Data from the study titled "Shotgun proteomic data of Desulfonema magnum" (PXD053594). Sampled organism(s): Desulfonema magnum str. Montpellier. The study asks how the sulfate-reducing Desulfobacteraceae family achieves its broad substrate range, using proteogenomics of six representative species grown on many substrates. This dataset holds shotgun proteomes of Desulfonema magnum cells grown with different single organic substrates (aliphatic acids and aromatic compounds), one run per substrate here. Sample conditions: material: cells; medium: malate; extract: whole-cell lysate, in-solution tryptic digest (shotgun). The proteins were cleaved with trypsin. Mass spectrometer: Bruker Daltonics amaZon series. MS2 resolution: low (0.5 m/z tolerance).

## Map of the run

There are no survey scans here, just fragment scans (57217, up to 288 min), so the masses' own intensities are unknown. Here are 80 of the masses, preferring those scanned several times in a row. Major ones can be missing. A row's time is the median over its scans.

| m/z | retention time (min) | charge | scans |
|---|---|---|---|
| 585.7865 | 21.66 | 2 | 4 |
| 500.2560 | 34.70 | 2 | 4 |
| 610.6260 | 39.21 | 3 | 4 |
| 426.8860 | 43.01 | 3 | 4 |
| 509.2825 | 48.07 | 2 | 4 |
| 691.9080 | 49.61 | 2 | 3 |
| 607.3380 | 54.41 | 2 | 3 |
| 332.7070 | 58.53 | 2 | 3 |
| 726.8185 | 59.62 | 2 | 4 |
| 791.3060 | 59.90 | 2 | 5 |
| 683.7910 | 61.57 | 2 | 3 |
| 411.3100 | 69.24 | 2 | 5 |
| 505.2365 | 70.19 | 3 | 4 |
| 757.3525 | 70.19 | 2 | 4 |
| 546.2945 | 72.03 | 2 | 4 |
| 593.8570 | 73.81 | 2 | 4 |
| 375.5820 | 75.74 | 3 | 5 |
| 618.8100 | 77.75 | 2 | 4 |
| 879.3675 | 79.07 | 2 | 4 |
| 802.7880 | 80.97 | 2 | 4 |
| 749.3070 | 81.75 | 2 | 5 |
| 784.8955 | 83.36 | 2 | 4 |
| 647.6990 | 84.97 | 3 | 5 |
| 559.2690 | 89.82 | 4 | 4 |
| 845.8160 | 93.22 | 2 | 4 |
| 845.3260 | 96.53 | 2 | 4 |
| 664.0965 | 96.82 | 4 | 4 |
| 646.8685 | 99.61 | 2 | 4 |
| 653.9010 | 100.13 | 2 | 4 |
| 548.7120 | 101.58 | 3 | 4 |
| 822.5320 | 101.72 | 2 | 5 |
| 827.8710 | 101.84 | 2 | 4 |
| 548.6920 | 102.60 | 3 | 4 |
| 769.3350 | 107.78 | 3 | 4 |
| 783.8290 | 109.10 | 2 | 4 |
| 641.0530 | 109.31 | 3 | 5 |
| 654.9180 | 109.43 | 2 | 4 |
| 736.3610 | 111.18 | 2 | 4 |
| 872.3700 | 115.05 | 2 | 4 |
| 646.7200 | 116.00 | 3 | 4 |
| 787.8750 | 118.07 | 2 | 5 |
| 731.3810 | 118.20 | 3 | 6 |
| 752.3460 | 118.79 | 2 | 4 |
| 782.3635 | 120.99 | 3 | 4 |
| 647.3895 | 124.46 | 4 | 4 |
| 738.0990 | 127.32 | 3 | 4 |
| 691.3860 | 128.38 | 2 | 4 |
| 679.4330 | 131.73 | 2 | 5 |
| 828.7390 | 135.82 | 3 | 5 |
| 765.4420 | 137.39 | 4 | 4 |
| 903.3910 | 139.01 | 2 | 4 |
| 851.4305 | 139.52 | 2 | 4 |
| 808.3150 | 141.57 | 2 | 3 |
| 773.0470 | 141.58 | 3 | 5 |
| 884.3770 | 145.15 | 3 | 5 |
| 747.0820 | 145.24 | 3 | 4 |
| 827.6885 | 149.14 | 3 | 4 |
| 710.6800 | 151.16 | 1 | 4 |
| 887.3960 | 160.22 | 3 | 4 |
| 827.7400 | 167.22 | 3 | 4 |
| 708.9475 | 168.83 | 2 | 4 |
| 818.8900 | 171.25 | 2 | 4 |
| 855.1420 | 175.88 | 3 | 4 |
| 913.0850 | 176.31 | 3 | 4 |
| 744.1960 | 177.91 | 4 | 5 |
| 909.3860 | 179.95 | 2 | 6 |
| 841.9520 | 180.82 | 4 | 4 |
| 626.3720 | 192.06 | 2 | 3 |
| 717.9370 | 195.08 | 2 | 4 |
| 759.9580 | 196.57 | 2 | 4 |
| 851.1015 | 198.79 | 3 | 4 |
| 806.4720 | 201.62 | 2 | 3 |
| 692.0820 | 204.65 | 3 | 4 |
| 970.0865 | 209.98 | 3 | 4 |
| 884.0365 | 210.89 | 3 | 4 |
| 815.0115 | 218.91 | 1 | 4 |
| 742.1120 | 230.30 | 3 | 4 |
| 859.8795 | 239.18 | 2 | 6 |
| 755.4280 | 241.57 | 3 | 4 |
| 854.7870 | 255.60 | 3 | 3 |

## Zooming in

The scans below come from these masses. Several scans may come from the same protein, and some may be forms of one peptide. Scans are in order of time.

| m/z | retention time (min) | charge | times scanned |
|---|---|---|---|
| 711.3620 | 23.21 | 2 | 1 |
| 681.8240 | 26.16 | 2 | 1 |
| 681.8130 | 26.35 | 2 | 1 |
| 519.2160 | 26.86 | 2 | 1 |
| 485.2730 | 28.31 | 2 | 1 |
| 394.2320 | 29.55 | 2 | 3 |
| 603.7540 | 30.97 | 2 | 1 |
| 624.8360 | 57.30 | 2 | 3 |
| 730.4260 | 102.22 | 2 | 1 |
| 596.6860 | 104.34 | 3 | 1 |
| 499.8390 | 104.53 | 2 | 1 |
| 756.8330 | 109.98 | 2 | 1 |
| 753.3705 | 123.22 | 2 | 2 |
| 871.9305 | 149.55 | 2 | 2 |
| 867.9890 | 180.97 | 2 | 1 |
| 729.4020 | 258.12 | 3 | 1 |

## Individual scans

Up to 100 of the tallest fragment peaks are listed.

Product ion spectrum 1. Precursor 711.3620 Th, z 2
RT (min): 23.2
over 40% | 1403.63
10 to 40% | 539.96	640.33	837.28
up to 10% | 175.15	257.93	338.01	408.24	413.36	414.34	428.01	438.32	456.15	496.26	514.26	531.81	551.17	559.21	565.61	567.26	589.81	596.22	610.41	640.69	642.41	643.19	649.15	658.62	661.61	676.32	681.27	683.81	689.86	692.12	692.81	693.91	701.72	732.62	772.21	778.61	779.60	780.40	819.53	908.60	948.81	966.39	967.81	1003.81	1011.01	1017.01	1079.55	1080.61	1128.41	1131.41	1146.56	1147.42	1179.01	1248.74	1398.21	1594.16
Candidates:
* AATVIEGHETHTR, probability 99%
Source protein: Glyceraldehyde-3-phosphate dehydrogenase (gapB, A0A975BXS3)
Annotation:
175.15: y1 +R
514.26: y4 +THT
643.19: y5 +E
780.40: y6 +H
837.28: y7 +G
966.39: y8 +E
1079.55: y9 +I
539.96: y9++
589.81: y10++ +V
640.33: y11++ +T
456.15: b5
642.41: b7 +EG
908.60: b9 +HE
1146.56: b11 +TH
819.53: y7-H2O
438.32: b5-H2O
567.26: b6-H2O
1128.41: b11-H2O

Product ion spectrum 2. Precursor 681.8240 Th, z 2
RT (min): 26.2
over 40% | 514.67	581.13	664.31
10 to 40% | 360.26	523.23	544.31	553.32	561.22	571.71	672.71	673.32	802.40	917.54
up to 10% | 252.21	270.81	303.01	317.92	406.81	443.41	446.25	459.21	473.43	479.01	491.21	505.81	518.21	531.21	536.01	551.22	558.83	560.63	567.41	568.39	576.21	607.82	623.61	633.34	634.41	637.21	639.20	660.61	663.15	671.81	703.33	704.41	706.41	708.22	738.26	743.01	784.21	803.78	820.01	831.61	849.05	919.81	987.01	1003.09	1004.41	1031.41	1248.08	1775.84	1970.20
Candidates:
* SDDQDEEAIGKR, probability 99%
Source protein: Adenylate kinase (adk, A0A975BKU8)
Annotation:
360.26: y3 +GKR
473.43: y4 +I
544.31: y5 +A
802.40: y7 +EE
917.54: y8 +D
459.21: y8++
523.23: y9++ +Q
581.13: y10++ +D
317.92: b3 +SDD
446.25: b4 +Q
561.22: b5 +D
514.67: y9-H2O++
571.71: y10-H2O++
672.71: p-H2O++

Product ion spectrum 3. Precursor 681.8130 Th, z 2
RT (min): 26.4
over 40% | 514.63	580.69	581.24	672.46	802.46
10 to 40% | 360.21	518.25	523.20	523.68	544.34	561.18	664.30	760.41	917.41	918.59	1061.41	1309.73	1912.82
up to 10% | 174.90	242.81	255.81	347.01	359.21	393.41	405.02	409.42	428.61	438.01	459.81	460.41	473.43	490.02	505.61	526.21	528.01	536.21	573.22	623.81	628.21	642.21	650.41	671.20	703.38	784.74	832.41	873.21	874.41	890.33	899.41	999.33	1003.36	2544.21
The same precursor as scan 2 and at about the same time. Recurring here: that scan's b5, y3, y4, y5, y7, y8, y9++ and y10++.
Candidates:
* SDDQDEEAIGKR, probability 99%
Source protein: Adenylate kinase (adk, A0A975BKU8)
Annotation:
360.21: y3 +GKR
473.43: y4 +I
544.34: y5 +A
802.46: y7 +EE
917.41: y8 +D
523.20: y9++ +Q
580.69: y10++ +D
561.18: b5
890.33: b8 +EEA
1003.36: b9 +I
526.21: y5-H2O
899.41: y8-H2O
873.21: b8-NH3
672.46: p-H2O++
874.41: b8-NH3 isotope

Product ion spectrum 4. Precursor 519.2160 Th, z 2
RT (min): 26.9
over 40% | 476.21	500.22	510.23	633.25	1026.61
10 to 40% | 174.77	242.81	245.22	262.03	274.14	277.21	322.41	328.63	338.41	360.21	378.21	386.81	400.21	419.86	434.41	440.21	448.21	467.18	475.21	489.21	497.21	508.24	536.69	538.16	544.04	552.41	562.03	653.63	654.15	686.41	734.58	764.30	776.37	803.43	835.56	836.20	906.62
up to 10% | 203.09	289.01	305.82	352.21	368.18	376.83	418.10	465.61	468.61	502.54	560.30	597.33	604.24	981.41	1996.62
Candidates:
* MAAMAQGDDK, probability 99%
Source protein: Acetyl-CoA decarbonylase/synthase complex, subunit delta (cdhD, A0A975BGJ1)
Annotation:
262.03: y2 +DK
434.41: y4 +GD
562.03: y5 +Q
633.25: y6 +A
764.30: y7 +M
835.56: y8 +A
418.10: y8++
906.62: y9 +A
203.09: b2 +MA
274.14: b3 +A
476.21: b5 +MA
604.24: b6 +Q
776.37: b8 +GD
245.22: y2-NH3
360.21: y3-NH3
448.21: a5
510.23: p-H2O++

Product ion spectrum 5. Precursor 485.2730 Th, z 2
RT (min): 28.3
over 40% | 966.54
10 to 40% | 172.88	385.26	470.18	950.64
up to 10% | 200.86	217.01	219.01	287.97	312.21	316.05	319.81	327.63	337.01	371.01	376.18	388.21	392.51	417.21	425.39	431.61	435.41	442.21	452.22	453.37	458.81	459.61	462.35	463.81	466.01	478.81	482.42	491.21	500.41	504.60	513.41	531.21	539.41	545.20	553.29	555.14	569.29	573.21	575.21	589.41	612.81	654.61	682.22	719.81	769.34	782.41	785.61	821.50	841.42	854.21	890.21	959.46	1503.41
Candidates:
* SIDTAGHIR, probability 99%
Source protein: Cobyrinic acid ac-diamide synthase (dnm_063880, A0A975GQX1)
Annotation:
425.39: y3 +HIR
482.42: y4 +G
553.29: y5 +A
327.63: y6++ +T
769.34: y7 +D
385.26: y7++
316.05: b3 +SID
417.21: b4 +T
545.20: b6 +AG
682.22: b7 +H
470.18: b5-H2O
172.88: a2

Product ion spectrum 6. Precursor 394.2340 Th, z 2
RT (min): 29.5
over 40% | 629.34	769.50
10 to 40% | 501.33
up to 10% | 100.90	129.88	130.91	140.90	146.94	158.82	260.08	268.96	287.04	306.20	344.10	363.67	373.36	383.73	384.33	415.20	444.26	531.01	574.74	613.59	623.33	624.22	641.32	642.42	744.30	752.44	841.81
Candidates:
* GTQGAILK, probability 99%
Source protein: Adenylate kinase (adk, A0A975BKU8)
Annotation:
146.94: y1 +K
260.08: y2 +L
444.26: y4 +AI
501.33: y5 +G
629.34: y6 +Q
158.82: b2 +GT
287.04: b3 +Q
344.10: b4 +G
641.32: b7 +AIL
268.96: b3-H2O
623.33: b7-H2O
130.91: a2

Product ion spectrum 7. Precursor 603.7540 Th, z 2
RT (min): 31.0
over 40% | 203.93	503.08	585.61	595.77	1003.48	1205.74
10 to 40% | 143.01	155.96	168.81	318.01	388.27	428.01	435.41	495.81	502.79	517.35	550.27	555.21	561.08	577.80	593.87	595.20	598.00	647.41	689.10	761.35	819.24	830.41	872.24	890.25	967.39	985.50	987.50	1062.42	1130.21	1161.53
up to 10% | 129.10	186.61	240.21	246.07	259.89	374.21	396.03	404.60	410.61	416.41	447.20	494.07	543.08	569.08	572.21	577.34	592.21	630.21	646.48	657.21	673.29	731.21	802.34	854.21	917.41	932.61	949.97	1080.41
Relative to scan 3, this peptide measures about 156.12 Da lighter. Recurring here: that scan's b5, b8 and b9. Moved by the same mass, divided by the ion's charge: that scan's y3 to 203.93 (y2 here), y5 to 388.27 (y4 here), y8 to 761.35 (y7 here), y10++ to 503.08 (y9++ here).
Candidates:
* SDDQDEEAIGK, probability 99%
Source protein: Adenylate kinase (adk, A0A975BKU8)
Annotation:
203.93: y2 +GK
388.27: y4 +AI
517.35: y5 +E
761.35: y7 +DE
503.08: y9++ +DQ
318.01: b3 +SDD
561.08: b5 +QD
819.24: b7 +EE
890.25: b8 +A
1003.48: b9 +I
129.10: y1-H2O
987.50: y9-NH3
428.01: b4-H2O
543.08: b5-H2O
872.24: b8-H2O
595.20: p-H2O++

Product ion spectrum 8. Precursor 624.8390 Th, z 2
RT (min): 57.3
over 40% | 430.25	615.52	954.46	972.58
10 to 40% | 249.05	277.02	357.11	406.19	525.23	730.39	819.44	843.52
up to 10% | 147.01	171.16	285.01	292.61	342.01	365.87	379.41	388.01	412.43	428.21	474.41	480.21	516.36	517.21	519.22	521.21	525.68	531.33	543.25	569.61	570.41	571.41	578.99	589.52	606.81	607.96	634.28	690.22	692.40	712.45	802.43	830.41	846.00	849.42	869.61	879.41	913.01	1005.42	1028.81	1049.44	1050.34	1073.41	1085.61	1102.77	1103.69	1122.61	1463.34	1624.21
Candidates:
* YIELDGKPSVK, probability 99%
Source protein: Adenylate kinase (adk, A0A975BKU8)
Annotation:
147.01: y1 +K
430.25: y4 +PSV
615.52: y6 +GK
730.39: y7 +D
365.87: y7++
843.52: y8 +L
972.58: y9 +E
277.02: b2 +YI
406.19: b3 +E
519.22: b4 +L
634.28: b5 +D
819.44: b7 +GK
712.45: y7-H2O
802.43: b7-NH3
249.05: a2
357.11: y7-H2O++ or y7-NH3++

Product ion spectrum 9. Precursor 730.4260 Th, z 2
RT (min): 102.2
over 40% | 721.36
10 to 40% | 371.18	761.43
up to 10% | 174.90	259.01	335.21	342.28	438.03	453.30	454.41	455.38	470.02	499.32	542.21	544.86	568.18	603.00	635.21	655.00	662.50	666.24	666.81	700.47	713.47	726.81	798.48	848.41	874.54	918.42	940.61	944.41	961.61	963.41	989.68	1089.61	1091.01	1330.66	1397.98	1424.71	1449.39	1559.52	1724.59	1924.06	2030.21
Candidates:
* EELVDIVYKPVR, probability 99%
Source protein: Adenylylsulfate reductase, subunit alpha (aprA, A0A975BU68)
Annotation:
371.18: y3 +PVR
499.32: y4 +K
662.50: y5 +Y
761.43: y6 +V
874.54: y7 +I
989.68: y8 +D
544.86: y9++ +V
798.48: b7
1089.61: b9 +YK
453.30: b4-H2O
568.18: b5-H2O
721.36: p-H2O++

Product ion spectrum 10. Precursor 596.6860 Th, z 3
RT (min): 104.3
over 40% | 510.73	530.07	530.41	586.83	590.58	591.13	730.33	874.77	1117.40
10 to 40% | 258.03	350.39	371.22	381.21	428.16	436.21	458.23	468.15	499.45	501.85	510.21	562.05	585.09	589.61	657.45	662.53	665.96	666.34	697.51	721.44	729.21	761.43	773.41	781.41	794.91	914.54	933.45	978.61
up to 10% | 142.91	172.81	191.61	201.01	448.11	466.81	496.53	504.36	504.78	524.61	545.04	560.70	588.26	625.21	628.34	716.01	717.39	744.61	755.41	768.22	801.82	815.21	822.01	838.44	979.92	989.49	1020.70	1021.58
Against scan 9, the neutral mass is about 328.20 Da heavier. Shared peaks include scan 9's y3, y4, y5, y6, y7, y8 and y9++.
Candidates:
* LSKEELVDIVYKPVR, probability 99%
Source protein: Adenylylsulfate reductase, subunit alpha (aprA, A0A975BU68)
Annotation:
371.22: y3 +PVR
499.45: y4 +K
662.53: y5 +Y
761.43: y6 +V
381.21: y6++
874.77: y7 +I
989.49: y8 +D
545.04: y9++ +V
666.34: y11++ +EL
730.33: y12++ +E
794.91: y13++ +K
530.07: y13+++
838.44: y14++ +S
201.01: b2 +LS
458.23: b4 +KE
914.54: b8
721.44: y12-H2O++
781.41: b7-H2O
590.58: p-H2O+++

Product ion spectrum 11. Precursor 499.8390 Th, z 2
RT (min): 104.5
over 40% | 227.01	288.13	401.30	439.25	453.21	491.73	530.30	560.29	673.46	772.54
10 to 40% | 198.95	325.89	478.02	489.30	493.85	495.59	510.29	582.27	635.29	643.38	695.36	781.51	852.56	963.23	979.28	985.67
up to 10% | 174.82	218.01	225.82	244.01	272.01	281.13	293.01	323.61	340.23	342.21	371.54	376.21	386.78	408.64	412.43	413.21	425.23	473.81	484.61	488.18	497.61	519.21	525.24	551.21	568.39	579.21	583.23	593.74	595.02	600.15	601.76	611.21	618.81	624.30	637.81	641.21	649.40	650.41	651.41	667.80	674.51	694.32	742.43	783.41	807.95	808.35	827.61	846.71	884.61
Candidates:
* ILVLASALAK, probability 99%
Source protein: Carbon monoxide dehydrogenase (cooS, A0A975GQA3)
Annotation:
218.01: y2 +AK
489.30: y5 +SAL
560.29: y6 +A
281.13: y6++
673.46: y7 +L
772.54: y8 +V
227.01: b2 +IL
439.25: b4 +VL
510.29: b5 +A
781.51: b8 +SAL
852.56: b9 +A
491.73: p-NH3++
674.51: y7 isotope

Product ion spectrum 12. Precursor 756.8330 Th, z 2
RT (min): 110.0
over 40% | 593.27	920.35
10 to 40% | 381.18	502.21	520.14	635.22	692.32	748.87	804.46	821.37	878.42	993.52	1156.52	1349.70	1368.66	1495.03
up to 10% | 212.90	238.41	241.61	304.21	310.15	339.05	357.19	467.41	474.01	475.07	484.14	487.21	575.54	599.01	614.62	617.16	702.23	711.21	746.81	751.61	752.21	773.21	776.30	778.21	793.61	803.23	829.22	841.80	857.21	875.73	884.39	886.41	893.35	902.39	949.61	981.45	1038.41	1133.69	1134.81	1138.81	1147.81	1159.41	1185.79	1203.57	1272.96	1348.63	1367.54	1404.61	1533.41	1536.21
Candidates:
* SGPDYDWVPDAYK, probability 99%
Source protein: Adenylylsulfate reductase, subunit alpha (aprA, A0A975BU68)
Annotation:
310.15: y2 +YK
381.18: y3 +A
593.27: y5 +PD
692.32: y6 +V
878.42: y7 +W
993.52: y8 +D
1156.52: y9 +Y
1368.66: y11 +PD
357.19: b4
520.14: b5 +Y
635.22: b6 +D
821.37: b7 +W
920.35: b8 +V
1203.57: b11 +PDA
339.05: b4-H2O
502.21: b5-H2O
617.16: b6-H2O
803.23: b7-H2O
902.39: b8-H2O
1348.63: b12-H2O

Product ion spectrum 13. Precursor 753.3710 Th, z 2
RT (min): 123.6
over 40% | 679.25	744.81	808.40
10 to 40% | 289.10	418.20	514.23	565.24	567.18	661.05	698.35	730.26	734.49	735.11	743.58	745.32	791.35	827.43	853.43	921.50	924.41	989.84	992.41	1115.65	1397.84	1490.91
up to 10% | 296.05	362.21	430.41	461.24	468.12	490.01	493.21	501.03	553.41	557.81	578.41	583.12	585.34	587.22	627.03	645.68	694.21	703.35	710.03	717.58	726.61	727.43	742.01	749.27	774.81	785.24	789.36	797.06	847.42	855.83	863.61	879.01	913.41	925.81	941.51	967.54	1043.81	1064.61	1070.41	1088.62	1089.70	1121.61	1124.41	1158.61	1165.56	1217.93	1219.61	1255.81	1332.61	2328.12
Candidates:
* ELVTAAIENFENR, probability 99%
Source protein: Carbon monoxide dehydrogenase (cooS, A0A975GQA3)
Annotation:
289.10: y2 +NR
418.20: y3 +E
565.24: y4 +F
679.25: y5 +N
808.40: y6 +E
921.50: y7 +I
461.24: y7++
992.41: y8 +A
514.23: b5
585.34: b6 +A
698.35: b7 +I
827.43: b8 +E
941.51: b9 +N
1088.62: b10 +F
791.35: y6-NH3
567.18: b6-H2O
924.41: b9-NH3
1070.41: b10-H2O
913.41: a9
744.81: p-H2O++
745.32: p-NH3++

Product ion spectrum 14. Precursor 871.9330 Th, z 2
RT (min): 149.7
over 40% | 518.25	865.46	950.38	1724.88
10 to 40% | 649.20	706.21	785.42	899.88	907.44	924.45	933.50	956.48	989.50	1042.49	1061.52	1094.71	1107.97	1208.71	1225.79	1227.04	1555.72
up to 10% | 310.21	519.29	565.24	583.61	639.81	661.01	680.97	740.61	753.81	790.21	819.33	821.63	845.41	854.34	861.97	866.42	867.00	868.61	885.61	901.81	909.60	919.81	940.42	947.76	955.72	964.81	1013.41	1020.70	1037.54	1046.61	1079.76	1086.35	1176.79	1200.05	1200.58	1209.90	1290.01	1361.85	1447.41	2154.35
Candidates:
* QVNILLENLGMPMDR, probability 90%
Source protein: Acetyl-CoA decarbonylase/synthase complex, subunit delta (cdhD, A0A975BGJ1)
Annotation:
518.25: y4
649.20: y5 +M
706.21: y6 +G
819.33: y7 +L
933.50: y8 +N
924.45: b8
1037.54: b9 +L
1094.71: b10 +G
1225.79: b11 +M
907.44: b8-NH3
1020.70: b9-NH3
1208.71: b11-NH3
519.29: y4 isotope
1209.90: b11-NH3 isotope

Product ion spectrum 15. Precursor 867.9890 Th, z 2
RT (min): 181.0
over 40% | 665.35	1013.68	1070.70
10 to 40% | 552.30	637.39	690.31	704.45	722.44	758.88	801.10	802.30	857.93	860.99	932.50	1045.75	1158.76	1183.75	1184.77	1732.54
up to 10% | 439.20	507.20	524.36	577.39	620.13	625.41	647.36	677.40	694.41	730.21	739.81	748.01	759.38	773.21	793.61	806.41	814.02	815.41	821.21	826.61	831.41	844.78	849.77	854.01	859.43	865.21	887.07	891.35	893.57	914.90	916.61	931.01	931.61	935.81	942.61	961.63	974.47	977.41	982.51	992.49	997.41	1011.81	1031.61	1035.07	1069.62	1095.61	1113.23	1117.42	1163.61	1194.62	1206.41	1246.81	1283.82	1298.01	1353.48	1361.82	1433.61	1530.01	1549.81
Candidates:
* FAYGLLGPLLLSDDIK, probability 99%
Source protein: Glycosyltransferase, family II (dnm_059560, A0A975BR45)
Annotation:
577.39: y5
690.31: y6 +L
916.61: y8 +LL
1013.68: y9 +P
1070.70: y10 +G
1183.75: y11 +L
758.88: y14++ +YGL
439.20: b4
552.30: b5 +L
665.35: b6 +L
722.44: b7 +G
932.50: b9 +PL
1045.75: b10 +L
1158.76: b11 +L
647.36: b6-H2O
704.45: b7-H2O
524.36: a5
637.39: a6
694.41: a7
1184.77: y11 isotope

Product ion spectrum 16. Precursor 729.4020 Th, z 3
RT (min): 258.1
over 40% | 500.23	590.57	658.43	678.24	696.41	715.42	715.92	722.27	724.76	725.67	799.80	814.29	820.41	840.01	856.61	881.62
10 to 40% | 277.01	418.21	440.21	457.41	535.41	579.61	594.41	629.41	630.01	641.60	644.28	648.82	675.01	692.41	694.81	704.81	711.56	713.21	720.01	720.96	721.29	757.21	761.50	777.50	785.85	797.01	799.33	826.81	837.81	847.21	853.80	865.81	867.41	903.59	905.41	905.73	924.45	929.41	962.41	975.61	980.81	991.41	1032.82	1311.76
Candidates:
* TMVSVNQALKDAALLPSAIDK as its M+1 isotope, probability 90%
* TMVSVN[Deamidated]QALKDAALLPSAIDK, probability 5%
Source protein: Chaperone protein, DnaK-like (dnm_020320, A0A975BHV4)
Annotation (first sequence):
856.61: y8
678.24: y13++
777.50: y15++ +QA
594.41: b11++
630.01: b12++ +A
722.27: b14++ +AL
826.81: b16++ +LP
962.41: b19++ +SAI
1311.76: b13-H2O
500.23: y10++ or b5-H2O

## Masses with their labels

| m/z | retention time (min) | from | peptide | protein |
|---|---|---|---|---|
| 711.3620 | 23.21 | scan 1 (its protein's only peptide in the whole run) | AATVIEGHETHTR | gapB (rests on one peptide) |
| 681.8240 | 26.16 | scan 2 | SDDQDEEAIGKR | adk |
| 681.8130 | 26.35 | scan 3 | SDDQDEEAIGKR | adk |
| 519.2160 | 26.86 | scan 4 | MAAMAQGDDK | cdhD |
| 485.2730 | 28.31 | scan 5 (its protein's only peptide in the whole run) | SIDTAGHIR | Cobyrinic acid ac-diamide synthase (A0A975GQX1) (rests on one peptide) |
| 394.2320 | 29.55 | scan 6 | GTQGAILK | adk |
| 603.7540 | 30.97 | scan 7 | SDDQDEEAIGK | adk |
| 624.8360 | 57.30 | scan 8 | YIELDGKPSVK | adk |
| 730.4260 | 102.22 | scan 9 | EELVDIVYKPVR | aprA |
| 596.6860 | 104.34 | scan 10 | LSKEELVDIVYKPVR | aprA |
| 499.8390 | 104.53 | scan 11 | ILVLASALAK | cooS |
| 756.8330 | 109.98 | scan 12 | SGPDYDWVPDAYK | aprA |
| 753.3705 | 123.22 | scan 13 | ELVTAAIENFENR | cooS |
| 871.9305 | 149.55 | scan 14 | QVNILLENLGMPMDR | cdhD |
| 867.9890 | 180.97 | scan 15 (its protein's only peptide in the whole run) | FAYGLLGPLLLSDDIK | Glycosyltransferase, family II (A0A975BR45) (rests on one peptide) |
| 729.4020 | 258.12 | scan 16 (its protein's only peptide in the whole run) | TMVSVNQALKDAALLPSAIDK as its M+1 isotope | Chaperone protein, DnaK-like (A0A975BHV4) (rests on one peptide) |

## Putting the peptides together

- Scans 2, 3, 6, 7 and 8: 4 peptides of Adenylate kinase (adk, A0A975BKU8). These scans cover residues 14-21, 163-174 and 200-210 of its 220 residues.
- Scans 4 and 14: 2 peptides of Acetyl-CoA decarbonylase/synthase complex, subunit delta (cdhD, A0A975BGJ1). These scans cover residues 190-204 and 230-239 of its 516 residues.
- Scans 9, 10 and 12: 3 peptides of Adenylylsulfate reductase, subunit alpha (aprA, A0A975BU68). These scans cover residues 422-434 and 497-511 of its 660 residues.
- Scans 11 and 13: 2 peptides of Carbon monoxide dehydrogenase (cooS, A0A975GQA3). These scans cover residues 380-392 and 519-528 of its 626 residues.